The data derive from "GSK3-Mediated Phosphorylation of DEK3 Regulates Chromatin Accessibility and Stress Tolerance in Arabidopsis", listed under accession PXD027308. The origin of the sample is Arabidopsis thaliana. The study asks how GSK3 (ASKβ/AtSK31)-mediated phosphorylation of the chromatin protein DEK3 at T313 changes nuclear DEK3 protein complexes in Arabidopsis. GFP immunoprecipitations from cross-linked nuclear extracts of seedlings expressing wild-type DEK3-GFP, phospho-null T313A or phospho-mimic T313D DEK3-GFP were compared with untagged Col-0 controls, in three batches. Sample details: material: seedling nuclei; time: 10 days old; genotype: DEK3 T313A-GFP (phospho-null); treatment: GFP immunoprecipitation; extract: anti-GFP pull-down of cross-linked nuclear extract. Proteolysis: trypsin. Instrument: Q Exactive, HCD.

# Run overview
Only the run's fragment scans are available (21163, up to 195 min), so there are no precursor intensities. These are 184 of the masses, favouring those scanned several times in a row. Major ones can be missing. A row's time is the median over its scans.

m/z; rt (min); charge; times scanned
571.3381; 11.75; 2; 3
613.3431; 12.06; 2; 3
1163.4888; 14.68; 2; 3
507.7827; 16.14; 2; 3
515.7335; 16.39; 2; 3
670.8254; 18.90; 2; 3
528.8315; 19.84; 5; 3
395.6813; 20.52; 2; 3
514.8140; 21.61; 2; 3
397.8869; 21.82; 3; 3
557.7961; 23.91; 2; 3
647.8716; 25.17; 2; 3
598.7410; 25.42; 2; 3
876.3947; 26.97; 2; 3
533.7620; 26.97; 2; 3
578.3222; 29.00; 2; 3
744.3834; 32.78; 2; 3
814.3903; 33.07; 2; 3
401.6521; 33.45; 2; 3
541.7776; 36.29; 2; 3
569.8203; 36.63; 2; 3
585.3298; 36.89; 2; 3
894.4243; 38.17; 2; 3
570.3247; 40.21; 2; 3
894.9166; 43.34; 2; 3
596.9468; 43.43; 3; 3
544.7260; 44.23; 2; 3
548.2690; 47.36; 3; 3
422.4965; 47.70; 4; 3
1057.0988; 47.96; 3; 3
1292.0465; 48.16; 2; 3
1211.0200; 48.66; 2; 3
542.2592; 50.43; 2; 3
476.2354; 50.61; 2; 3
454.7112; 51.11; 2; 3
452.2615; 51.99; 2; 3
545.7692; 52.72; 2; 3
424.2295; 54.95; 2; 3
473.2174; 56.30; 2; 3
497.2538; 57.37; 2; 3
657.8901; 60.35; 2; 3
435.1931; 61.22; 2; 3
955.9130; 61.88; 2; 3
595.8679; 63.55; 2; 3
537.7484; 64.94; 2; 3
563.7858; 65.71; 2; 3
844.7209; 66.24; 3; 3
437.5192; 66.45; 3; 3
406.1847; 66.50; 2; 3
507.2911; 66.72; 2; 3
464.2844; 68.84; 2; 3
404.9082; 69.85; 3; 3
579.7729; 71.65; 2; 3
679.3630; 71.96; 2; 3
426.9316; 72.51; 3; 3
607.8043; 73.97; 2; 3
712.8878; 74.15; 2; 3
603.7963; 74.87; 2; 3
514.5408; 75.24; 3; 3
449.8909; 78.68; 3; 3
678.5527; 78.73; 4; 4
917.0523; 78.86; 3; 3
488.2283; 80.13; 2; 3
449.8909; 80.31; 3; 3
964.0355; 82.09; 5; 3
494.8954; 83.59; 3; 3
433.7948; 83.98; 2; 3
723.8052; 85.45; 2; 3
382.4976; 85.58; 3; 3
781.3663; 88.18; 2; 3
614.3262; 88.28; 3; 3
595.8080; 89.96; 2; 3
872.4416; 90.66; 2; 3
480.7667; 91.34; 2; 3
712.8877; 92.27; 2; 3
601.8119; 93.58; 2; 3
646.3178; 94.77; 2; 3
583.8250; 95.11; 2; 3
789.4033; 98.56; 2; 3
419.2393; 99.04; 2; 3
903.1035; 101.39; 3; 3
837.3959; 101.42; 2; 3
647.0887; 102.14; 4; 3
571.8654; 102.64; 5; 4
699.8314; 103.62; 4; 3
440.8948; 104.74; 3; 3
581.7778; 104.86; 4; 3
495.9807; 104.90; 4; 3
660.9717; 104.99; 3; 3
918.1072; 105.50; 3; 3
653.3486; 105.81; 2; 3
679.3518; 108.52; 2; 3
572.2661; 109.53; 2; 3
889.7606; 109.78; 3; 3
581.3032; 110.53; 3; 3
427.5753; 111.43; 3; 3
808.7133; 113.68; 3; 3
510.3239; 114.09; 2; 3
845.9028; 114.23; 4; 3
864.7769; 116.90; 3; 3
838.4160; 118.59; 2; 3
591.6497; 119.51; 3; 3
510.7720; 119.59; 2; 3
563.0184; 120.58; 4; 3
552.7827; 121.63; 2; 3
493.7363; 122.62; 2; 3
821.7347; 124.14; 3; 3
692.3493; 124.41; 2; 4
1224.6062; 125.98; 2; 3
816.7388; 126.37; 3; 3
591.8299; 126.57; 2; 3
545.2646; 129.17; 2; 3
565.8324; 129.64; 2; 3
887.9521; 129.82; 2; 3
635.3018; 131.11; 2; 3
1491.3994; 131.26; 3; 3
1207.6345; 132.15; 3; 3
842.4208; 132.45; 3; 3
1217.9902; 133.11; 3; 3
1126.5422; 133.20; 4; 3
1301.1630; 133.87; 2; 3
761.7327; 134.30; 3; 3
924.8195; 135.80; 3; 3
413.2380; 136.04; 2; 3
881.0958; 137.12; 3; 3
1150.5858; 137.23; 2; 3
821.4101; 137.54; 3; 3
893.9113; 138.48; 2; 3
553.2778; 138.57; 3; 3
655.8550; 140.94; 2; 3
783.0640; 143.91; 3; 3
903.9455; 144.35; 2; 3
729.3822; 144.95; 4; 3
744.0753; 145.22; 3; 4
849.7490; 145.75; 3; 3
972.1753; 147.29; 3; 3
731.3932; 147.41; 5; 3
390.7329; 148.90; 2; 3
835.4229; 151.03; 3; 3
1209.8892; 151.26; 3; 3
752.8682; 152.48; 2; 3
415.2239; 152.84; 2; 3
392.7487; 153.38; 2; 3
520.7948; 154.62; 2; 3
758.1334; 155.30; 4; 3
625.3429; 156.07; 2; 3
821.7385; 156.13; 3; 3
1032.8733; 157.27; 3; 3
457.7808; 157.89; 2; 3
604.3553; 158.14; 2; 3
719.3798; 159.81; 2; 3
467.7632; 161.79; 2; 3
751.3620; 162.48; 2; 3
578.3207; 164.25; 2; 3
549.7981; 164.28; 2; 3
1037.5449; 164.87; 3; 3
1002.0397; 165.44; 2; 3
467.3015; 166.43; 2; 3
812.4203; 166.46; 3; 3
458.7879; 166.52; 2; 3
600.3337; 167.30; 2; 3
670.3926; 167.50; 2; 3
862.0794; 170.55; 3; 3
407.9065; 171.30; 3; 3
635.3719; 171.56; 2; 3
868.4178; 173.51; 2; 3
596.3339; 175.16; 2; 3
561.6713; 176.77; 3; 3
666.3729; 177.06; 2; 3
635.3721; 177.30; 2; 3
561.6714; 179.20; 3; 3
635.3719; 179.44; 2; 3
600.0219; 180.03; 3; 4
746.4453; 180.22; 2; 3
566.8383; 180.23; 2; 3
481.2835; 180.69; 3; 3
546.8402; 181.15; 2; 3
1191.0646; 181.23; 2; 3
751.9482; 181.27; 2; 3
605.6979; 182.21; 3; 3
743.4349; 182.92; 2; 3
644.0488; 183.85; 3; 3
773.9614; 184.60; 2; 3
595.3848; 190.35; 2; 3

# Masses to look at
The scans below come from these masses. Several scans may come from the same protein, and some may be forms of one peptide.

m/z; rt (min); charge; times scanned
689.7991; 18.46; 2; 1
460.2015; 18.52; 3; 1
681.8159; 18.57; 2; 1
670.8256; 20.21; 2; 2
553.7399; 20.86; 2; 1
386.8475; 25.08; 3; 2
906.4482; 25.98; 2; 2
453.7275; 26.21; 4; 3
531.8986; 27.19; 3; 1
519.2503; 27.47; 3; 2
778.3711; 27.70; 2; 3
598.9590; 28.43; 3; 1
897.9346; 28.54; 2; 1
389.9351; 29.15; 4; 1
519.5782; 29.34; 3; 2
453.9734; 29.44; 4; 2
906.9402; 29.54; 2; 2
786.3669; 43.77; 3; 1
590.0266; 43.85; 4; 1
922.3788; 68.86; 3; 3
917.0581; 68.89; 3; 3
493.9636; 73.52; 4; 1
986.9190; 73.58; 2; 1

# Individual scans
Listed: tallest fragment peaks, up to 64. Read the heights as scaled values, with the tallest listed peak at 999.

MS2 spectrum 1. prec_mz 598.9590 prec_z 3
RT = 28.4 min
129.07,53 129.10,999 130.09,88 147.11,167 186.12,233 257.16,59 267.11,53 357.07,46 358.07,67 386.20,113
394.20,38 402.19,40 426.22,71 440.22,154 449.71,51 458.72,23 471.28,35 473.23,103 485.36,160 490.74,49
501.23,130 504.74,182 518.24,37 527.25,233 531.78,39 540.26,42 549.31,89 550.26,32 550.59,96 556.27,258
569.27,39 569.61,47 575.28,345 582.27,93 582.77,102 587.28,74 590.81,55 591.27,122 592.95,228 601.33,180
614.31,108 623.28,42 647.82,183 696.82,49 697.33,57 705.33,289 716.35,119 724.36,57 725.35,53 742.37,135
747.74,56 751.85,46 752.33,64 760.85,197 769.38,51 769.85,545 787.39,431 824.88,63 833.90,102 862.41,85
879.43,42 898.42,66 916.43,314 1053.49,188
Annotated peaks:
y1 +K: 147.11
y4 +N(-17.03)GT: 402.19
y5 +A: 473.23
y6 +K: 601.33
y7 +D: 716.35
y8 +A: 787.39
y8^2+: 394.20
y9 +E: 916.43
y9^2+: 458.72
y10 +H: 1053.49
y10^2+: 527.25
y12^2+ +IQ: 647.82
y13^2+ +D: 705.33
y14^2+ +E: 769.85
y15^2+ +K: 833.90
y15^3+: 556.27
y16^2+ +G: 862.41
y16^3+: 575.28
b2 +AG: 129.07
b3 +K: 257.16
b4 +E: 386.20
b5 +D: 501.23
b6 +I: 614.31
b7 +Q: 742.37
b8 +H: 879.43
b8^2+: 440.22
b9^2+ +E: 504.74
b10^2+ +A: 540.26
b13^2+ +DKA: 697.33
b16^2+ +N(-17.03)GT: 824.88
y1-18: 129.10
y1-17: 130.09
y8-18: 769.38
y9-18: 898.42
y9-18^2+: 449.71
y10-18^2+: 518.24
y11-18^2+: 582.27
y11-17^2+: 582.77
y13-17^2+: 696.82
y14-18^2+: 760.85
b7-18: 724.36
b7-17: 725.35
precursor-18^3+: 592.95
internal-GK: 186.12
internal-HE: 267.11
Candidate: AGKEDIQHEADKAN(-17.03)GTK
Assignment confidence: fair
Source protein: DEK domain-containing chromatin-associated protein 3 (DEK3, Q9SUA1), if the peptide is right

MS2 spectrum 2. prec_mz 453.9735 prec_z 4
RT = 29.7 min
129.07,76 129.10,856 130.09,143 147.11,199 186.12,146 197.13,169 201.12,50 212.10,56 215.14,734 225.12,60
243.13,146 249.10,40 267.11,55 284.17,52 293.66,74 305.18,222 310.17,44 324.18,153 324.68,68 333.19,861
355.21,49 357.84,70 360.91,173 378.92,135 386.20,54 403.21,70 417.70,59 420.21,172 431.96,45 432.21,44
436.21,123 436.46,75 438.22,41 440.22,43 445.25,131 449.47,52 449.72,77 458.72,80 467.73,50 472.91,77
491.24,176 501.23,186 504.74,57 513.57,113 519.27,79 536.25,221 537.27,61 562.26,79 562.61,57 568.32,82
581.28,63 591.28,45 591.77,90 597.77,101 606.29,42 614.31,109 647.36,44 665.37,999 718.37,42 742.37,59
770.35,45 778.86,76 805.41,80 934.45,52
Annotated peaks:
y1 +K: 147.11
y3 +GT: 305.18
y4 +N(+0.98): 420.21
y5 +A: 491.24
y6^2+ +K: 310.17
y8 +AD: 805.41
y8^2+: 403.21
y9 +E: 934.45
y9^2+: 467.73
y10^2+ +H: 536.25
y10^3+: 357.84
y12^3+ +IQ: 438.22
y14^2+ +ED: 778.86
y16^3+ +GK: 581.28
y16^4+: 436.21
b2 +AG: 129.07
b4 +KE: 386.20
b5 +D: 501.23
b6 +I: 614.31
b7 +Q: 742.37
b8^2+ +H: 440.22
b9^2+ +E: 504.74
b11^2+ +AD: 597.77
y1-18: 129.10
y1-17: 130.09
y9-18^2+: 458.72
y11-18^2+: 591.28
y11-17^2+: 591.77
y14-17^2+: 770.35
precursor-18^4+: 449.47
precursor-17^4+: 449.72
y16^4+ M+1: 436.46
Candidate: AGKEDIQHEADKAN(+0.98)GTK
Assignment confidence: firm
Source protein: DEK domain-containing chromatin-associated protein 3 (DEK3, Q9SUA1)

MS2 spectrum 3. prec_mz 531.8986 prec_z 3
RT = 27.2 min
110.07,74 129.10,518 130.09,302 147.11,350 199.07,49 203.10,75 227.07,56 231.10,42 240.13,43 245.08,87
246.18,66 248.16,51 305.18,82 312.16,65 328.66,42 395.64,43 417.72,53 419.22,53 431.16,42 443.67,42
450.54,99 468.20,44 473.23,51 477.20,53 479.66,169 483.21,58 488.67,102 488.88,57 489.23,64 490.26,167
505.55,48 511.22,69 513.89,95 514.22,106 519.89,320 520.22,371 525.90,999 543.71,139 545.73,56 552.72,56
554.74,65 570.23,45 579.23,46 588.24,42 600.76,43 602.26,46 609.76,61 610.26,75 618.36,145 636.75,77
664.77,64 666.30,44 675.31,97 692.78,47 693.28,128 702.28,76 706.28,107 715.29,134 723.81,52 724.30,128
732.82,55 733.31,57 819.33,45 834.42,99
Annotated peaks:
y1 +K: 147.11
y2 +T: 248.16
y3 +G: 305.18
y4 +N: 419.22
y5 +A: 490.26
y6 +K: 618.36
y10^2+: 554.74
y12^2+ +IQ: 675.31
y12^3+: 450.54
y13^2+ +D: 732.82
y13^3+: 488.88
b2 +ED: 245.08
b6^2+: 395.64
b7^2+ +A: 431.16
b8^2+ +D: 488.67
b9^2+ +K: 552.72
b13^2+: 724.30
y1-18: 129.10
y1-17: 130.09
y5-17: 473.23
y9-18^2+: 477.20
y10-18^2+: 545.73
y11-18^2+: 609.76
y11-17^2+: 610.26
y12-18^2+: 666.30
y13-18^2+: 723.81
b2-18: 227.07
b8-18^2+: 479.66
b9-18^2+: 543.71
b10-18^2+: 579.23
b11-17^2+: 636.75
b12-18^2+: 664.77
b13-18^2+: 715.29
precursor-18^3+: 525.90
immonium H: 110.07
Candidate: EDIQHEADKANGTK with a calcium ion in place of two protons (+37.947 Da) (unlocalised)
Assignment confidence: good
Source protein: DEK domain-containing chromatin-associated protein 3 (DEK3, Q9SUA1)

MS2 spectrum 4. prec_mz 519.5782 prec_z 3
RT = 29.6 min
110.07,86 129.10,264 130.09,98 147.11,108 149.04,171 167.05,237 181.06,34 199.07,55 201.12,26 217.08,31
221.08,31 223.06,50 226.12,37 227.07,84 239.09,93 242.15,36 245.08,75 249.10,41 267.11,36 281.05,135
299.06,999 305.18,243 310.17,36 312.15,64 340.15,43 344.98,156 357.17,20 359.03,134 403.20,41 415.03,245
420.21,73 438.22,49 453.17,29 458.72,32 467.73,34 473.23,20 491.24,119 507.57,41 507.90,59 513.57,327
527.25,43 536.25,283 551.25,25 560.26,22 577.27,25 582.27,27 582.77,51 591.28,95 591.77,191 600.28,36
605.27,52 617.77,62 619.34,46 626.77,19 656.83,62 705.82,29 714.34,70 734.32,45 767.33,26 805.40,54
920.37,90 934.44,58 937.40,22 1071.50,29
Against scan 2, this peptide measures about 256.15 Da lighter. The peaks in common include that scan's y5, y6^2+, y8, y8^2+, y9, y9^2+, y10^2+ and y12^3+. Moved by the same mass: scan 2's b5 to 245.08 (b2 here).
Annotated peaks:
y1 +K: 147.11
y3 +GT: 305.18
y4 +N(+0.98): 420.21
y5 +A: 491.24
y6 +K: 619.34
y6^2+: 310.17
y8 +AD: 805.40
y8^2+: 403.20
y9 +E: 934.44
y9^2+: 467.73
y10 +H: 1071.50
y10^2+: 536.25
y11^2+ +Q: 600.28
y12^2+ +I: 656.83
y12^3+: 438.22
y13^2+ +D: 714.34
b2 +ED: 245.08
b11^2+: 626.77
b13^2+ +GT: 705.82
y1-18: 129.10
y1-17: 130.09
y5-18: 473.23
y9-18^2+: 458.72
y10-18^2+: 527.25
y11-18^2+: 591.28
y11-17^2+: 591.77
b2-18: 227.07
b3-18: 340.15
b5-18: 605.27
b8-18: 920.37
b10-18^2+: 560.26
b11-18^2+: 617.77
a2: 217.08
precursor-18^3+: 513.57
internal-IQ: 242.15
internal-HE-18: 249.10
internal-HE: 267.11
internal-DIQ: 357.17
internal-HEAD: 453.17
immonium H: 110.07
Candidate: EDIQHEADKAN(+0.98)GTK
Assignment confidence: firm
Source protein: DEK domain-containing chromatin-associated protein 3 (DEK3, Q9SUA1)

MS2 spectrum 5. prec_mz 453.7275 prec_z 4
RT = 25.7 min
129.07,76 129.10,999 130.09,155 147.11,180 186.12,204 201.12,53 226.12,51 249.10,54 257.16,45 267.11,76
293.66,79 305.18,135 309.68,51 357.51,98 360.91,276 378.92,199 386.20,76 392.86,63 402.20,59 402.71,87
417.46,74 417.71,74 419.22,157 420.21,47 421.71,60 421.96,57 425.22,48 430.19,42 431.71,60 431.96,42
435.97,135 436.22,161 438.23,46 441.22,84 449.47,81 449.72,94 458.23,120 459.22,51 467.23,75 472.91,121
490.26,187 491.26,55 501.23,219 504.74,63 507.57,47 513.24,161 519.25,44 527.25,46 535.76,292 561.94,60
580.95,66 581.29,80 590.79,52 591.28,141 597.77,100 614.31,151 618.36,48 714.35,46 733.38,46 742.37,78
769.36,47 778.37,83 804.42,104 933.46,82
Relative to scan 2, this peptide measures about 0.98 Da lighter. Shared peaks include that scan's b4, b5, b6, b7, b9^2+, b11^2+, y1 and y3. Moved by the same mass, divided by the ion's charge: that scan's y4 to 419.22, y5 to 490.26, y6^2+ to 309.68, y8 to 804.42, y8^2+ to 402.71.
Annotated peaks:
y1 +K: 147.11
y3 +GT: 305.18
y4 +N: 419.22
y5 +A: 490.26
y6 +K: 618.36
y6^2+: 309.68
y7 +D: 733.38
y8 +A: 804.42
y8^2+: 402.71
y9 +E: 933.46
y9^2+: 467.23
y10^2+ +H: 535.76
y10^3+: 357.51
y14^2+: 778.37
y14^3+: 519.25
y15^4+ +K: 421.71
y16^3+ +G: 580.95
y16^4+: 435.97
b2 +AG: 129.07
b3 +K: 257.16
b4 +E: 386.20
b5 +D: 501.23
b6 +I: 614.31
b7 +Q: 742.37
b9^2+ +HE: 504.74
b11^2+ +AD: 597.77
y1-18: 129.10
y1-17: 130.09
y4-17: 402.20
y9-18^2+: 458.23
y10-17^2+: 527.25
y11-18^2+: 590.79
y11-17^2+: 591.28
y14-18^2+: 769.36
precursor-17^4+: 449.47
internal-GK: 186.12
internal-HE-18: 249.10
internal-HE: 267.11
internal-GKED: 430.19
y15^4+ M+1: 421.96
y16^4+ M+1: 436.22
precursor-17^4+ M+1: 449.72
y16^3+ M+1: 581.29
Candidate: AGKEDIQHEADKANGTK
Assignment confidence: firm
Source protein: DEK domain-containing chromatin-associated protein 3 (DEK3, Q9SUA1)

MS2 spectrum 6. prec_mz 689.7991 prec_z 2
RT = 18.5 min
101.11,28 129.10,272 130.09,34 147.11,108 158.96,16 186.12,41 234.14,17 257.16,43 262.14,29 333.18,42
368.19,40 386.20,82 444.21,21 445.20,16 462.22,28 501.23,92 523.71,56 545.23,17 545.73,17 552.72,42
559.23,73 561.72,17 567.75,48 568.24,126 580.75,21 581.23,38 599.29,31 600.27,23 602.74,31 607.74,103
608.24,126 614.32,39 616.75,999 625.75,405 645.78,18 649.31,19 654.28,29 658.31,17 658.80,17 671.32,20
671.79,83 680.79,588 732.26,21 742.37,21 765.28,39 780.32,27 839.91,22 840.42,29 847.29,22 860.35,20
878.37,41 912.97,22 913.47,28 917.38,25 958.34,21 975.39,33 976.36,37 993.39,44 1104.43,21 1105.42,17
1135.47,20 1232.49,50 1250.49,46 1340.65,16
Annotated peaks: no ion series assigned
Candidate: unidentified

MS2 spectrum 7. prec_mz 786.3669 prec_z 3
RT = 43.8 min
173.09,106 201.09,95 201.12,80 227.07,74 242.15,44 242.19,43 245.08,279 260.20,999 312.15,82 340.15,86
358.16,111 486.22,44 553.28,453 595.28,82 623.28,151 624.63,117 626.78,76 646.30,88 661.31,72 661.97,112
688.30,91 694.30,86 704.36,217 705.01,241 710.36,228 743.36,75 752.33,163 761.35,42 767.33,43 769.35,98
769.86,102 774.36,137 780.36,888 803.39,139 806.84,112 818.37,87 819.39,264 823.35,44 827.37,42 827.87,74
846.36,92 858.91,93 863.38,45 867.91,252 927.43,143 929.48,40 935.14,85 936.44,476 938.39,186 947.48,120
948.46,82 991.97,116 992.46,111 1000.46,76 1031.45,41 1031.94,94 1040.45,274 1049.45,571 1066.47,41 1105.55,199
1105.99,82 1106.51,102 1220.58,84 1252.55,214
Against scan 4, this peptide measures about 800.37 Da heavier. The peaks in common include scan 4's b2 and b11^2+. Shifted by that mass, divided by the ion's charge: that scan's b13^2+ to 1105.99 (b21^2+ here), y1 to 947.48 (y9 here), y3 to 1105.55 (y11 here), y4 to 1220.58 (y12 here), y6^2+ to 710.36 (y14^2+ here).
Annotated peaks:
y2 +IK: 260.20
y7: 704.36
y8 +D: 819.39
y9 +K: 947.48
y11 +GT: 1105.55
y11^2+: 553.28
y12 +N(+0.98): 1220.58
y13^2+ +A: 646.30
y14^2+ +K: 710.36
y16^2+ +AD: 803.39
y17^2+ +E: 867.91
y18^2+ +H: 936.44
y20^3+ +IQ: 705.01
y21^3+ +D: 743.36
b2 +ED: 245.08
b3 +I: 358.16
b4 +Q: 486.22
b5 +H: 623.28
b6 +E: 752.33
b7 +A: 823.35
b8 +D: 938.39
b9 +K: 1066.47
b11 +AN(+0.98): 1252.55
b11^2+: 626.78
b14^2+ +GTK: 769.86
b15^2+ +D: 827.37
b20^2+: 1049.45
b21^2+ +I: 1105.99
y2-18: 242.19
y9-18: 929.48
y17-18^2+: 858.91
y18-18^2+: 927.43
b2-18: 227.07
b3-18: 340.15
b14-17^2+: 761.35
b15-18^2+: 818.37
b20-18^2+: 1040.45
a5: 595.28
precursor-18^3+: 780.36
internal-EA-28: 173.09
internal-EA: 201.09
internal-IQ: 242.15
b15^2+ M+1: 827.87
Candidate: EDIQHEADKAN(+0.98)GTKDGNTGDIK
Assignment confidence: firm
Source protein: DEK domain-containing chromatin-associated protein 3 (DEK3, Q9SUA1)

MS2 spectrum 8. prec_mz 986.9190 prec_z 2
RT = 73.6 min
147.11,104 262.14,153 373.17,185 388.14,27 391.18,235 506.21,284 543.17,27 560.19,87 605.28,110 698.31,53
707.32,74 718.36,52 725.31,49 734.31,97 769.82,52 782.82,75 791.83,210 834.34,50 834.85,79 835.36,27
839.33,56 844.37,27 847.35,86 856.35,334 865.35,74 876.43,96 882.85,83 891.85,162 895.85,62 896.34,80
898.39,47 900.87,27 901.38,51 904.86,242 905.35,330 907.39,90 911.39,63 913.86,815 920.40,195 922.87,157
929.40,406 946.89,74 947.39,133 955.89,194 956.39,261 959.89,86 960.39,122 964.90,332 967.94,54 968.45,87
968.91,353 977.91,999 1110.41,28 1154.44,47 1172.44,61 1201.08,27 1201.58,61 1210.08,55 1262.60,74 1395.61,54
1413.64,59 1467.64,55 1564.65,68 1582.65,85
Annotated peaks: no ion series assigned
Candidate: unidentified

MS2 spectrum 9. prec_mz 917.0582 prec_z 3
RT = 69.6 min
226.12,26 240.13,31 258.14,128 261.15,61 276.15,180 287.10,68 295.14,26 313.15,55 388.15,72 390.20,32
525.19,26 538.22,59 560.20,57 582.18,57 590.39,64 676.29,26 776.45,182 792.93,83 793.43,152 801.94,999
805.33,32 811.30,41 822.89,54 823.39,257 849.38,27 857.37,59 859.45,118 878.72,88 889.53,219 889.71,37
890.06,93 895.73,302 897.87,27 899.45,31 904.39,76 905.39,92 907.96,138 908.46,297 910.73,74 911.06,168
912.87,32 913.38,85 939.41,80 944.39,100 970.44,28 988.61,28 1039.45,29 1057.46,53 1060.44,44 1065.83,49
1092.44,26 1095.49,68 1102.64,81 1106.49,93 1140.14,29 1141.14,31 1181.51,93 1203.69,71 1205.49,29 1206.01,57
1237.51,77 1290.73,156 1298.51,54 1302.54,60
Annotated peaks:
y2 +EK: 276.15
y4 +M(+15.99)D: 538.22
y8: 939.41
y11 +DED: 1298.51
y19^2+: 1095.49
y21^2+ +GD: 1181.51
y24^3+ +GNT: 878.72
b3 +DGN: 287.10
b4 +T: 388.15
b6 +GD: 560.20
b21^2+: 1106.49
b23^2+ +M(+15.99)D: 1237.51
y2-18: 258.14
precursor-64^3+: 895.73
precursor-18^3+: 911.06
Candidate: DGNTGDIKEEGTLVDEDKGTDM(+15.99)DEK + a sodium ion in place of a proton (+21.982 Da) (site open)
Assignment confidence: tentative
Source protein: DEK domain-containing chromatin-associated protein 3 (DEK3, Q9SUA1), if the peptide is right

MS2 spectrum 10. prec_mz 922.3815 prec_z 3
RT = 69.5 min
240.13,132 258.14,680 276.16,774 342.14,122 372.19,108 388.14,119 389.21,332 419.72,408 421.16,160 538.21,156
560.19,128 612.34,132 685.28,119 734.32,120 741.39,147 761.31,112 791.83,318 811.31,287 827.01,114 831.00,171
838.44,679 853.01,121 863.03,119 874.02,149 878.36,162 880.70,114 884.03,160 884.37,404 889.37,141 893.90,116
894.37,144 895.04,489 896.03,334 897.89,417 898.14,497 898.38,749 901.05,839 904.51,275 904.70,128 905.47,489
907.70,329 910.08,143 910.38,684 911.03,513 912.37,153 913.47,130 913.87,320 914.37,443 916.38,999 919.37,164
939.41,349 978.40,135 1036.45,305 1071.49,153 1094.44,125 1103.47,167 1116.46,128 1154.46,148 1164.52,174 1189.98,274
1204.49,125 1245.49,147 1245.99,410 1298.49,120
Annotated peaks:
y2 +EK: 276.16
y4 +M(+15.99)D: 538.21
y7 +GTD: 811.31
y8 +K: 939.41
y11 +DED: 1298.49
y19^2+: 1103.47
y22^3+ +TGD: 827.01
y24^3+ +GN: 884.03
b4: 388.14
b6 +GD: 560.19
b14^2+: 734.32
b15^2+ +D: 791.83
b17^2+ +ED: 913.87
b23^2+: 1245.49
y2-18: 258.14
precursor-64^3+: 901.05
precursor-18^3+: 916.38
y24^3+ M+1: 884.37
b17^2+ M+1: 914.37
b23^2+ M+1: 1245.99
Candidate: DGNTGDIKEEGTLVDEDKGTDM(+15.99)DEK plus a calcium ion in place of two protons (+37.947 Da), site not determined
Assignment confidence: tentative
Source protein: DEK domain-containing chromatin-associated protein 3 (DEK3, Q9SUA1), if the peptide is right

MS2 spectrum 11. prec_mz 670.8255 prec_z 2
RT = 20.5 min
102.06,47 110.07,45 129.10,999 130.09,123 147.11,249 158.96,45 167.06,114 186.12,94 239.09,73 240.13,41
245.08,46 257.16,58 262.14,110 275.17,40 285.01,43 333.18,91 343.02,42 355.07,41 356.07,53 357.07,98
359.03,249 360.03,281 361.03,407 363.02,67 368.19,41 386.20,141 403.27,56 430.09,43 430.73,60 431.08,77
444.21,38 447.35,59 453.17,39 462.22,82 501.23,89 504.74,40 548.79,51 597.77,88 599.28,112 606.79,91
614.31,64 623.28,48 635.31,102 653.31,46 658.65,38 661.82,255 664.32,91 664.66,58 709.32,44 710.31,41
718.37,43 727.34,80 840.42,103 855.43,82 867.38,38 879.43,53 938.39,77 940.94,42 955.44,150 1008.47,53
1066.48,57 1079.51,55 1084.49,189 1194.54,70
Compared with scan 5, this peptide measures about 471.24 Da lighter. The peaks in common include that scan's b3, b4, b5, b6, b9^2+, b11^2+ and y1. Moved by the same mass: that scan's y7 to 262.14 (y2 here), y8 to 333.18 (y3 here), y9 to 462.22 (y4 here).
Annotated peaks:
y1 +K: 147.11
y2 +D: 262.14
y3 +A: 333.18
y4 +E: 462.22
y5 +H: 599.28
y6 +Q: 727.34
y7 +I: 840.42
y8 +D: 955.44
y9 +E: 1084.49
y10^2+ +K: 606.79
y11^2+ +G: 635.31
b3 +AGK: 257.16
b4 +E: 386.20
b5 +D: 501.23
b6 +I: 614.31
b8 +QH: 879.43
b9 +E: 1008.47
b9^2+: 504.74
b10 +A: 1079.51
b11 +D: 1194.54
b11^2+: 597.77
y1-18: 129.10
y1-17: 130.09
y4-18: 444.21
y6-18: 709.32
y6-17: 710.31
y9-18: 1066.48
b3-17: 240.13
b4-18: 368.19
precursor-18^2+: 661.82
internal-GK: 186.12
internal-ED: 245.08
internal-HEAD: 453.17
immonium E: 102.06
immonium H: 110.07
Candidate: AGKEDIQHEADK
Assignment confidence: firm
Source protein: DEK domain-containing chromatin-associated protein 3 (DEK3, Q9SUA1)

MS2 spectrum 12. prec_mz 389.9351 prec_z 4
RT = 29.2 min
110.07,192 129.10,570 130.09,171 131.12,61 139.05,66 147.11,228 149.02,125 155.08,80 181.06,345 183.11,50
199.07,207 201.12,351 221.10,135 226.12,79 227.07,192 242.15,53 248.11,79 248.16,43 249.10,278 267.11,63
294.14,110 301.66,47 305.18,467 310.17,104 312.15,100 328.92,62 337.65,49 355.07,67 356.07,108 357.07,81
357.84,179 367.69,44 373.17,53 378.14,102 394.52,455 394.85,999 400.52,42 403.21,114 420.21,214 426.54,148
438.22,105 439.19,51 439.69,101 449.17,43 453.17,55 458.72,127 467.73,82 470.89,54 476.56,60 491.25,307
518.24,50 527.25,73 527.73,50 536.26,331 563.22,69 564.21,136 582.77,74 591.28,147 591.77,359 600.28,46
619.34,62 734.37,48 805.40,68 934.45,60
The same neutral mass as scan 4, in a different charge state and at about the same time. The peaks in common include that scan's y6^2+, y8, y8^2+, y9, y9^2+, y10^2+, y11^2+ and y12^3+.
Annotated peaks:
y1 +K: 147.11
y2 +T: 248.16
y3 +G: 305.18
y4 +N(+0.98): 420.21
y5 +A: 491.25
y6 +K: 619.34
y6^2+: 310.17
y7^2+ +D: 367.69
y8 +A: 805.40
y8^2+: 403.21
y9 +E: 934.45
y9^2+: 467.73
y9^3+: 312.15
y10^2+ +H: 536.26
y10^3+: 357.84
y11^2+ +Q: 600.28
y11^3+: 400.52
y12^3+ +I: 438.22
y12^4+: 328.92
y13^3+ +D: 476.56
y1-18: 129.10
y1-17: 130.09
y6-17^2+: 301.66
y9-18^2+: 458.72
y10-18^2+: 527.25
y11-18^2+: 591.28
y11-17^2+: 591.77
b2-18: 227.07
internal-IQ: 242.15
internal-HE-18: 249.10
internal-HE: 267.11
internal-HEAD: 453.17
immonium H: 110.07
Candidate: EDIQHEADKAN(+0.98)GTK
Assignment confidence: firm
Source protein: DEK domain-containing chromatin-associated protein 3 (DEK3, Q9SUA1)

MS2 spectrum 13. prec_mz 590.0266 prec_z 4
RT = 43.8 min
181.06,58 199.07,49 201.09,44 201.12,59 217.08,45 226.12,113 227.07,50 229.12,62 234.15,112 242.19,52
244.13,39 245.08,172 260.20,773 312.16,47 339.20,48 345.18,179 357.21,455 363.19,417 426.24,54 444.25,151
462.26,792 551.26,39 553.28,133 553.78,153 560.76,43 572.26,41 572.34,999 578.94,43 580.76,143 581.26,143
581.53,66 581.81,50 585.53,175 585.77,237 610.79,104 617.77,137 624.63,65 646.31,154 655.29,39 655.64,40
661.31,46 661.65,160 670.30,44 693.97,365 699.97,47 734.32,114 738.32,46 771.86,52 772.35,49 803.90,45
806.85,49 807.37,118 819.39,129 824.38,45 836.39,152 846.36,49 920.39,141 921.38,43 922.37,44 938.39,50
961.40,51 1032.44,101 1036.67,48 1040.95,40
The same neutral mass as scan 7, in a different charge state and at about the same time. Shared peaks include scan 7's b2, b8, y2, y8, y11^2+ and y13^2+.
Annotated peaks:
y2 +IK: 260.20
y8: 819.39
y11^2+ +GTK: 553.28
y12^2+ +N(+0.98): 610.79
y13^2+ +A: 646.31
y17^3+: 578.94
y18^3+ +H: 624.63
b2 +ED: 245.08
b8: 938.39
b12^2+: 655.29
b20^3+: 699.97
y2-18: 242.19
y3-18: 357.21
b2-18: 227.07
b6-18: 734.32
b8-18: 920.39
b11-18^2+: 617.77
b20-17^2+: 1040.95
a2: 217.08
precursor-18^4+: 585.53
precursor-17^4+: 585.77
internal-TKD: 345.18
y11^2+ M+1: 553.78
Candidate: EDIQHEADKAN(+0.98)GTKDGNTGDIK
Assignment confidence: good
Source protein: DEK domain-containing chromatin-associated protein 3 (DEK3, Q9SUA1)

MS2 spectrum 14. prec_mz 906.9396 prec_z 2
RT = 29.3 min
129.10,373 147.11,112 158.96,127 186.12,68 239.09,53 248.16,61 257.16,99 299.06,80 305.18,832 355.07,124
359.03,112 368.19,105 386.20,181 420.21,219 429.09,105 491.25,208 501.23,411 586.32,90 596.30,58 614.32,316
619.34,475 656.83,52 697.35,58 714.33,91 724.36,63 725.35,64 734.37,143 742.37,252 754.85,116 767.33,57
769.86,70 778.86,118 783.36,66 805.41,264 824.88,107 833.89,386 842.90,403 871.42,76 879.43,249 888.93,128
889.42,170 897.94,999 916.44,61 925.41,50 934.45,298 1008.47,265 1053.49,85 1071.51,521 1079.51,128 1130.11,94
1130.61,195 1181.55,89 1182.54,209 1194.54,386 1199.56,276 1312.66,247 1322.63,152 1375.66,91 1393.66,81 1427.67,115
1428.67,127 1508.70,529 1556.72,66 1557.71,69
Same neutral mass as scan 2, at another charge and at about the same time. The peaks in common include scan 2's b7, y1, y3, y4, y5, y8, y9 and y14^2+.
Annotated peaks:
y1 +K: 147.11
y2 +T: 248.16
y3 +G: 305.18
y4 +N(+0.98): 420.21
y5 +A: 491.25
y6 +K: 619.34
y7 +D: 734.37
y8 +A: 805.41
y9 +E: 934.45
y10 +H: 1071.51
y11 +Q: 1199.56
y12 +I: 1312.66
y12^2+: 656.83
y13 +D: 1427.67
y13^2+: 714.33
y14 +E: 1556.72
y14^2+: 778.86
y16^2+ +GK: 871.42
b3 +AGK: 257.16
b4 +E: 386.20
b5 +D: 501.23
b6 +I: 614.32
b7 +Q: 742.37
b8 +H: 879.43
b9 +E: 1008.47
b10 +A: 1079.51
b11 +D: 1194.54
b12 +K: 1322.63
b13 +A: 1393.66
b13^2+: 697.35
b14 +N(+0.98): 1508.70
b14^2+: 754.85
b15^2+ +G: 783.36
b16^2+ +T: 833.89
y1-18: 129.10
y9-18: 916.44
y10-18: 1053.49
y11-18: 1181.55
y11-17: 1182.54
y14-18^2+: 769.86
b4-18: 368.19
b6-18: 596.30
b7-18: 724.36
b7-17: 725.35
b13-18: 1375.66
b16-18^2+: 824.88
a6: 586.32
precursor-18^2+: 897.94
internal-GK: 186.12
y13 M+1: 1428.67
y14 M+1: 1557.71
Candidate: AGKEDIQHEADKAN(+0.98)GTK
Assignment confidence: firm
Source protein: DEK domain-containing chromatin-associated protein 3 (DEK3, Q9SUA1)

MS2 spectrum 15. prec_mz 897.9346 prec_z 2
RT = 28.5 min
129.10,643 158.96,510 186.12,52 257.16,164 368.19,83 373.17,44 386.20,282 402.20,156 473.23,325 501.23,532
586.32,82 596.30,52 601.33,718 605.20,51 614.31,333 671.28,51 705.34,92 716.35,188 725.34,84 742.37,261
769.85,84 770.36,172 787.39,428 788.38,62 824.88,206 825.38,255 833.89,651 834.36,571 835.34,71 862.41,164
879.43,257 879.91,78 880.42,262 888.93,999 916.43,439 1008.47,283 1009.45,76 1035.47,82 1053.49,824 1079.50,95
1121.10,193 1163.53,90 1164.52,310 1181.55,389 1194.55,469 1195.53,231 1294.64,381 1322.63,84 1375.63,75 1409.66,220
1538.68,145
Compared with scan 5, this peptide measures about 17.03 Da lighter. The peaks in common include that scan's b3, b4, b5, b6 and b7. Shifted by that mass: scan 5's y4 to 402.20, y5 to 473.23, y6 to 601.33, y7 to 716.35, y8 to 787.39.
Annotated peaks:
y4: 402.20
y5 +A: 473.23
y6 +K: 601.33
y7 +D: 716.35
y8 +A: 787.39
y9 +E: 916.43
y10 +H: 1053.49
y11 +Q: 1181.55
y12 +I: 1294.64
y13 +D: 1409.66
y13^2+: 705.34
y14 +E: 1538.68
y14^2+: 769.85
y15^2+ +K: 833.89
y16^2+ +G: 862.41
b3 +AGK: 257.16
b4 +E: 386.20
b5 +D: 501.23
b6 +I: 614.31
b7 +Q: 742.37
b8 +H: 879.43
b9 +E: 1008.47
b10 +A: 1079.50
b11 +D: 1194.55
b12 +K: 1322.63
b16^2+: 824.88
y1-18: 129.10
y8-17: 770.36
y10-18: 1035.47
y11-18: 1163.53
y11-17: 1164.52
y15-17^2+: 825.38
b4-18: 368.19
b6-18: 596.30
b7-17: 725.34
a6: 586.32
precursor-18^2+: 888.93
internal-GK: 186.12
internal-KED: 373.17
Candidate: AGKEDIQHEADKAN(-17.03)GTK
Assignment confidence: fair
Source protein: DEK domain-containing chromatin-associated protein 3 (DEK3, Q9SUA1), if the peptide is right

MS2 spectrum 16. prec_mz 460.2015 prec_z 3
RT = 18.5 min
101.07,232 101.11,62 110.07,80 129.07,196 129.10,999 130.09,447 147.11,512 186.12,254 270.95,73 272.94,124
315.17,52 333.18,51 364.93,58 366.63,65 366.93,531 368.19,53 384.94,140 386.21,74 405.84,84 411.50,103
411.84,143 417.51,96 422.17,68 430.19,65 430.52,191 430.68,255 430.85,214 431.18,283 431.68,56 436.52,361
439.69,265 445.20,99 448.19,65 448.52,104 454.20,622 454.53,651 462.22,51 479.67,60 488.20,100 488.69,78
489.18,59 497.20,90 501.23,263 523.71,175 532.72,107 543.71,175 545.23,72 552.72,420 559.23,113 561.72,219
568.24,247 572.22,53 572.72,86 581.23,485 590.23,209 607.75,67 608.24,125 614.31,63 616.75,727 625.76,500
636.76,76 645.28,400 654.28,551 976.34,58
Compared with scan 11, the neutral mass is about 37.95 Da heavier. The peaks in common include that scan's b4, b5, b6, y1 and y3. Shifted by that mass, divided by the ion's charge: scan 11's b9^2+ to 523.71, b11^2+ to 616.75, y11^2+ to 654.28.
Annotated peaks:
y1 +K: 147.11
y3 +AD: 333.18
y7^2+: 439.69
y8^2+ +D: 497.20
y9^2+ +E: 561.72
y11^2+ +GK: 654.28
y11^3+: 436.52
b2 +AG: 129.07
b4 +KE: 386.21
b5 +D: 501.23
b6 +I: 614.31
b9^2+ +QHE(+37.95): 523.71
b10^2+ +A: 559.23
b11^2+ +D: 616.75
y1-18: 129.10
y1-17: 130.09
y3-18: 315.17
y7-18^2+: 430.68
y8-18^2+: 488.20
y8-17^2+: 488.69
y9-18^2+: 552.72
y11-18^2+: 645.28
b4-18: 368.19
b11-18^2+: 607.75
b11-17^2+: 608.24
a2: 101.07
precursor-18^3+: 454.20
precursor-17^3+: 454.53
internal-GK: 186.12
internal-GKED: 430.19
immonium K: 101.11
immonium H: 110.07
Candidate: AGKEDIQHEADK plus a calcium ion in place of two protons (+37.947 Da), site not determined
Assignment confidence: good
Source protein: DEK domain-containing chromatin-associated protein 3 (DEK3, Q9SUA1)

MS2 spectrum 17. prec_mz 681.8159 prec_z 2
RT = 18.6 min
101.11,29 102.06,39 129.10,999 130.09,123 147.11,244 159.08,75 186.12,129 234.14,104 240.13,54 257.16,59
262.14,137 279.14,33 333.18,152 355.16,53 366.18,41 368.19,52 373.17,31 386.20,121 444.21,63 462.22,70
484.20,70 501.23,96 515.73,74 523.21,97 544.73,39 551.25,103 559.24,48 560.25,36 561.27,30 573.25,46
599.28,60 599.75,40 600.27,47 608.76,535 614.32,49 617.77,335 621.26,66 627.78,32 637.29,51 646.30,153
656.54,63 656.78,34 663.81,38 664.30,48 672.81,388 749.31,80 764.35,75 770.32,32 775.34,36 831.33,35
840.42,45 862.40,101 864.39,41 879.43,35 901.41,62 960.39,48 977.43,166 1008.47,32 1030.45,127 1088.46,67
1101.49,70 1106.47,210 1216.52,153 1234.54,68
Annotated peaks: no ion series assigned
Candidate: no reliable match

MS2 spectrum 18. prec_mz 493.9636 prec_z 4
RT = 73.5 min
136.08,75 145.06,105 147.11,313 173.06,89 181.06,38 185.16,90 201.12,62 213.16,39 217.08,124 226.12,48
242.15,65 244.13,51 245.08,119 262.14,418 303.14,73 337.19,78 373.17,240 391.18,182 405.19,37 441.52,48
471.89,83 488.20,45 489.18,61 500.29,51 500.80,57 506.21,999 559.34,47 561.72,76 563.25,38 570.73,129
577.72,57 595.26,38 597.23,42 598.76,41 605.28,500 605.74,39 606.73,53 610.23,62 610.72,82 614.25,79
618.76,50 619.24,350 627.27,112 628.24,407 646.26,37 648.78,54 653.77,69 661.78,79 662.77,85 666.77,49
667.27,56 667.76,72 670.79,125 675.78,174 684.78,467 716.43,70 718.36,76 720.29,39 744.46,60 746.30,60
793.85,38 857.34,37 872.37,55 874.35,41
Annotated peaks:
y1 +K: 147.11
y2 +D: 262.14
y3 +E: 391.18
y4 +D: 506.21
y5 +V: 605.28
y5^2+: 303.14
y6 +L: 718.36
y12^3+: 471.89
b2 +DG: 173.06
b11^2+: 577.72
b12^2+ +T: 628.24
b13^2+ +L: 684.78
y2-18: 244.13
y3-18: 373.17
y4-18: 488.20
y4-17: 489.18
b12-18^2+: 619.24
b13-18^2+: 675.78
a2: 145.06
internal-LV-28: 185.16
internal-LV: 213.16
internal-DE-28: 217.08
internal-DE: 245.08
Candidate: DGNTGDIKEEGTLVDEDK plus a calcium ion in place of two protons (+37.947 Da), site not determined
Assignment confidence: good
Source protein: DEK domain-containing chromatin-associated protein 3 (DEK3, Q9SUA1)

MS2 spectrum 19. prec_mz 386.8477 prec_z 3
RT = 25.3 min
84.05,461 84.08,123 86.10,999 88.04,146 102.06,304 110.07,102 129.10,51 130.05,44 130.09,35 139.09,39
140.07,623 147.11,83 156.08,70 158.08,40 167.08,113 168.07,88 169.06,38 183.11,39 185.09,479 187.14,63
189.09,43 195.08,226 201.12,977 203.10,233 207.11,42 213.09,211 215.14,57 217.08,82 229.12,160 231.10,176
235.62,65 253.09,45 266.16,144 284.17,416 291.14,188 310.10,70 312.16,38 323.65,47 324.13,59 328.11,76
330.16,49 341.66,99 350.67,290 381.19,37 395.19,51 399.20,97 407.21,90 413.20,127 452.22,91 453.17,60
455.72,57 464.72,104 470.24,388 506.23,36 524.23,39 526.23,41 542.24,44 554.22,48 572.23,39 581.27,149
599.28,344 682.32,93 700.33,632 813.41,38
Annotated peaks:
y1 +K: 147.11
y2 +H: 284.17
y3 +D: 399.20
y4 +A: 470.24
y4^2+: 235.62
y5 +E: 599.28
y6 +T: 700.33
y6^2+: 350.67
y7 +I: 813.41
y7^2+: 407.21
y8^2+ +D: 464.72
b2 +ET: 231.10
y1-18: 129.10
y1-17: 130.09
y2-18: 266.16
y3-18: 381.19
y4-18: 452.22
y5-18: 581.27
y5-18^2+: 291.14
y6-18: 682.32
y6-18^2+: 341.66
y8-18^2+: 455.72
b2-18: 213.09
b3-18: 328.11
b5-18: 542.24
a1: 102.06
a2: 203.10
internal-IT-28: 187.14
internal-TD-28: 189.09
internal-DI-28: 201.12
internal-IT: 215.14
internal-TD: 217.08
internal-DI: 229.12
internal-DH: 253.09
internal-TDI-18: 312.16
internal-ADH: 324.13
internal-TDI: 330.16
internal-EADH: 453.17
immonium E-18: 84.05
immonium K-17: 84.08
immonium L/I: 86.10
immonium D: 88.04
immonium H: 110.07
Candidate: ETDITEADHK
Assignment confidence: firm
Source protein: DEK domain-containing chromatin-associated protein 3 (DEK3, Q9SUA1)

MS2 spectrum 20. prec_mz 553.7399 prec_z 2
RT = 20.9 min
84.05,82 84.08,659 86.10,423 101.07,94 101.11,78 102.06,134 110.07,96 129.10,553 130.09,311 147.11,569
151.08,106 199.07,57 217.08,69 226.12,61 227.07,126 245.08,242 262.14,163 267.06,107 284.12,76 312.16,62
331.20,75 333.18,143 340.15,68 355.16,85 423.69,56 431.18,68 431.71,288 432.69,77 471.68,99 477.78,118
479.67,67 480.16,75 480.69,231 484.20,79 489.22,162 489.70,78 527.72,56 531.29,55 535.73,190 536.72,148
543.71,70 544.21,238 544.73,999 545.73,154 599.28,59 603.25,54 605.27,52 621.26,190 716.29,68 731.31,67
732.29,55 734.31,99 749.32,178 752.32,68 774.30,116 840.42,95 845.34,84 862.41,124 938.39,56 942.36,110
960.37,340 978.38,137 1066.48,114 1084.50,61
Compared with scan 11, the neutral mass is about 234.17 Da lighter. Shared peaks include that scan's y1, y2 and y3. Moved by the same mass, divided by the ion's charge: scan 11's b9 to 774.30 (b6 here), b10 to 845.34 (b7 here), b11 to 960.37 (b8 here), b11^2+ to 480.69 (b8^2+ here).
Annotated peaks:
y1 +K: 147.11
y2 +D: 262.14
y3 +A: 333.18
y4 +E(+21.98): 484.20
y5 +H: 621.26
y6 +Q: 749.32
y7 +I: 862.41
y7^2+: 431.71
y8^2+ +D: 489.22
b2 +ED: 245.08
b6: 774.30
b7 +A: 845.34
b8 +D: 960.37
b8^2+: 480.69
y1-18: 129.10
y1-17: 130.09
y5-18: 603.25
y6-18: 731.31
y6-17: 732.29
b2-18: 227.07
b3-18: 340.15
b5-18: 605.27
b8-18: 942.36
b8-18^2+: 471.68
a1: 102.06
a2: 217.08
precursor-18^2+: 544.73
immonium E-18: 84.05
immonium K-17: 84.08
immonium L/I: 86.10
immonium Q: 101.07
immonium K: 101.11
immonium H: 110.07
Candidate: EDIQHEADK with a sodium ion in place of a proton (+21.982 Da); the site is not settled
Assignment confidence: good
Source protein: DEK domain-containing chromatin-associated protein 3 (DEK3, Q9SUA1)

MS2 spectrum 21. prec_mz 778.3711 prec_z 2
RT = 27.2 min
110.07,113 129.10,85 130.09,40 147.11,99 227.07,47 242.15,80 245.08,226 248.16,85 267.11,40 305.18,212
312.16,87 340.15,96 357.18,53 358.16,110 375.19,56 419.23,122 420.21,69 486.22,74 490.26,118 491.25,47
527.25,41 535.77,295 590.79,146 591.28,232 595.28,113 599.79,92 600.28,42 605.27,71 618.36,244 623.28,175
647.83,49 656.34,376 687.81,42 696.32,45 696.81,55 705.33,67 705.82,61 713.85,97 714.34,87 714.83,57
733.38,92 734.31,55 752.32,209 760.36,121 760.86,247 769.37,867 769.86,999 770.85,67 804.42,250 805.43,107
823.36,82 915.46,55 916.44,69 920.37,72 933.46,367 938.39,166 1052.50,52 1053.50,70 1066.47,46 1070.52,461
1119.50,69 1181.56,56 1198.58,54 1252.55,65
Relative to scan 12, the neutral mass is about 0.98 Da lighter. The peaks in common include that scan's y1, y2 and y3. Shifted by that mass: scan 12's y4 to 419.23, y5 to 490.26, y6 to 618.36, y8 to 804.42, y9 to 933.46.
Annotated peaks:
y1 +K: 147.11
y2 +T: 248.16
y3 +G: 305.18
y4 +N: 419.23
y5 +A: 490.26
y6 +K: 618.36
y7 +D: 733.38
y8 +A: 804.42
y9 +E: 933.46
y10 +H: 1070.52
y10^2+: 535.77
y11 +Q: 1198.58
y11^2+: 599.79
y12^2+ +I: 656.34
y13^2+ +D: 713.85
b2 +ED: 245.08
b3 +I: 358.16
b4 +Q: 486.22
b5 +H: 623.28
b6 +E: 752.32
b7 +A: 823.36
b8 +D: 938.39
b9 +K: 1066.47
y1-18: 129.10
y1-17: 130.09
y9-18: 915.46
y9-17: 916.44
y10-18: 1052.50
y10-17: 1053.50
y10-17^2+: 527.25
y11-17: 1181.56
y11-18^2+: 590.79
y11-17^2+: 591.28
y12-17^2+: 647.83
b2-18: 227.07
b3-18: 340.15
b5-18: 605.27
b6-18: 734.31
b8-18: 920.37
b10-18: 1119.50
b13-18^2+: 696.32
b13-17^2+: 696.81
a5: 595.28
precursor-18^2+: 769.37
precursor-17^2+: 769.86
internal-IQ: 242.15
internal-HE: 267.11
internal-DIQ: 357.18
immonium H: 110.07
Candidate: EDIQHEADKANGTK
Assignment confidence: firm
Source protein: DEK domain-containing chromatin-associated protein 3 (DEK3, Q9SUA1)

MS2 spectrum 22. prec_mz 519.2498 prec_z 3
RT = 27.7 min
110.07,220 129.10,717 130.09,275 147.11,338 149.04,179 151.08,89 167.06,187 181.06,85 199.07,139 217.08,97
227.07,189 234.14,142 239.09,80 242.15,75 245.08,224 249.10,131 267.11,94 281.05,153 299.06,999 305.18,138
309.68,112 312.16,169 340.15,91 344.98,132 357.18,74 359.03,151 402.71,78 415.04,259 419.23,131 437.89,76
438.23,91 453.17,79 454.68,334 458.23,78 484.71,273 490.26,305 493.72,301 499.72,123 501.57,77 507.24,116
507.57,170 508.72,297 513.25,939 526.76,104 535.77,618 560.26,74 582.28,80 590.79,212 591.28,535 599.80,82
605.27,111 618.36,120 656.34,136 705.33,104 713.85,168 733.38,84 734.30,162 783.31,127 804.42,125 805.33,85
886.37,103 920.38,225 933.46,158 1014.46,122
The same neutral mass as scan 21, in a different charge state. Recurring here: scan 21's y6, y7, y8, y9, y10^2+, y11^2+, y12^2+ and y13^2+.
Annotated peaks:
y1 +K: 147.11
y3 +GT: 305.18
y4 +N: 419.23
y5 +A: 490.26
y6 +K: 618.36
y6^2+: 309.68
y7 +D: 733.38
y8 +A: 804.42
y8^2+: 402.71
y9 +E: 933.46
y10^2+ +H: 535.77
y11^2+ +Q: 599.80
y12^2+ +I: 656.34
y12^3+: 437.89
y13^2+ +D: 713.85
b2 +ED: 245.08
y1-18: 129.10
y1-17: 130.09
y9-18^2+: 458.23
y10-18^2+: 526.76
y11-18^2+: 590.79
y11-17^2+: 591.28
b2-18: 227.07
b3-18: 340.15
b5-18: 605.27
b8-18: 920.38
b10-18^2+: 560.26
a2: 217.08
precursor-18^3+: 513.25
internal-IQ: 242.15
internal-HE-18: 249.10
internal-HE: 267.11
internal-DIQ: 357.18
internal-HEAD: 453.17
immonium H: 110.07
y12^3+ M+1: 438.23
Candidate: EDIQHEADKANGTK
Assignment confidence: firm
Source protein: DEK domain-containing chromatin-associated protein 3 (DEK3, Q9SUA1)

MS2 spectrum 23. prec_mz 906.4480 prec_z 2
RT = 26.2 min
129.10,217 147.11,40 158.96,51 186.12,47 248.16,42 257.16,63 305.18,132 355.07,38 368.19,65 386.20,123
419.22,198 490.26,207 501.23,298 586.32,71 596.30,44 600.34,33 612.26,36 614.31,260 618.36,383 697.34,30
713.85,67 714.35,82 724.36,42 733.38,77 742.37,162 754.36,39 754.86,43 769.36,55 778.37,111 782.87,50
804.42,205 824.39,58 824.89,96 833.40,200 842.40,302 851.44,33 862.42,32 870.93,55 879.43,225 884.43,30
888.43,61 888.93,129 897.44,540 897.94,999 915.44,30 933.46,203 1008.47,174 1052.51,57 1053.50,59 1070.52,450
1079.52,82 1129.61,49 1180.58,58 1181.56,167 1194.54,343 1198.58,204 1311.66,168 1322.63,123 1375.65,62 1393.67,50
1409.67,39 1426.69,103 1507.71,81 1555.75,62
The same neutral mass as scan 5, in a different charge state. The peaks in common include that scan's y3, y4, y5, y6, y7, y8, y9 and y14^2+.
Annotated peaks:
y1 +K: 147.11
y2 +T: 248.16
y3 +G: 305.18
y4 +N: 419.22
y5 +A: 490.26
y6 +K: 618.36
y7 +D: 733.38
y8 +A: 804.42
y9 +E: 933.46
y10 +H: 1070.52
y11 +Q: 1198.58
y12 +I: 1311.66
y13 +D: 1426.69
y13^2+: 713.85
y14^2+ +E: 778.37
y16^2+ +GK: 870.93
b3 +AGK: 257.16
b4 +E: 386.20
b5 +D: 501.23
b6 +I: 614.31
b7 +Q: 742.37
b8 +H: 879.43
b9 +E: 1008.47
b10 +A: 1079.52
b11 +D: 1194.54
b12 +K: 1322.63
b13 +A: 1393.67
b13^2+: 697.34
b14 +N: 1507.71
b14^2+: 754.36
b15^2+ +G: 782.87
b16^2+ +T: 833.40
y1-18: 129.10
y6-18: 600.34
y10-18: 1052.51
y10-17: 1053.50
y11-18: 1180.58
y11-17: 1181.56
y13-17: 1409.67
y14-18^2+: 769.36
b4-18: 368.19
b6-18: 596.30
b7-18: 724.36
b13-18: 1375.65
b16-18^2+: 824.39
b16-17^2+: 824.89
a6: 586.32
a8: 851.44
precursor-18^2+: 897.44
precursor-17^2+: 897.94
internal-GK: 186.12
y13^2+ M+1: 714.35
b14^2+ M+1: 754.86
Candidate: AGKEDIQHEADKANGTK
Assignment confidence: firm
Source protein: DEK domain-containing chromatin-associated protein 3 (DEK3, Q9SUA1)

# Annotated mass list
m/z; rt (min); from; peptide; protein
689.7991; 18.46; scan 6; unknown; -
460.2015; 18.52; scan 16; AGKEDIQHEADK + a calcium ion in place of two protons (+37.947 Da) (site open); DEK3
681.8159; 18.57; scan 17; unknown; -
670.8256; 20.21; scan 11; AGKEDIQHEADK; DEK3
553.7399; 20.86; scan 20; EDIQHEADK and a sodium ion in place of a proton (+21.982 Da), position not fixed by the fragments; DEK3
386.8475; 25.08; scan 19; ETDITEADHK; DEK3
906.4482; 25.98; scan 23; AGKEDIQHEADKANGTK; DEK3
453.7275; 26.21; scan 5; AGKEDIQHEADKANGTK; DEK3
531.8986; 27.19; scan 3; EDIQHEADKANGTK, carrying a calcium ion in place of two protons (+37.947 Da) at an undetermined site; DEK3
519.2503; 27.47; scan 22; EDIQHEADKANGTK; DEK3
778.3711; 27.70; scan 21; EDIQHEADKANGTK; DEK3
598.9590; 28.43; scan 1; AGKEDIQHEADKAN(-17.03)GTK (uncertain); DEK3, if the peptide is right
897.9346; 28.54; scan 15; AGKEDIQHEADKAN(-17.03)GTK (uncertain); DEK3, if the peptide is right
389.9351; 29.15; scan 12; EDIQHEADKAN(+0.98)GTK; DEK3
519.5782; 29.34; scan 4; EDIQHEADKAN(+0.98)GTK; DEK3
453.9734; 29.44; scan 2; AGKEDIQHEADKAN(+0.98)GTK; DEK3
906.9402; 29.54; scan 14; AGKEDIQHEADKAN(+0.98)GTK; DEK3
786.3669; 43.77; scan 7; EDIQHEADKAN(+0.98)GTKDGNTGDIK; DEK3
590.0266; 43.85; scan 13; EDIQHEADKAN(+0.98)GTKDGNTGDIK; DEK3
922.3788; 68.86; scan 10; DGNTGDIKEEGTLVDEDKGTDM(+15.99)DEK with a calcium ion in place of two protons (+37.947 Da) (unlocalised) (only a guess); DEK3, if the peptide is right
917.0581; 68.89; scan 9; DGNTGDIKEEGTLVDEDKGTDM(+15.99)DEK with a sodium ion in place of a proton (+21.982 Da) (unlocalised) (only a guess); DEK3, if the peptide is right
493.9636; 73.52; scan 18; DGNTGDIKEEGTLVDEDK with a calcium ion in place of two protons (+37.947 Da) (unlocalised); DEK3
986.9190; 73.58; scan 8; unknown; -

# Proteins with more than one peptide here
- Scans 2, 3, 4, 5, 7, 11, 12, 13, 14, 16, 18, 19, 20, 21, 22 and 23: 7 peptides of DEK domain-containing chromatin-associated protein 3 (DEK3, Q9SUA1). These scans cover residues 147-156 and 158-192 of its 763 residues. Scans 1, 9, 10 and 15 may belong here too.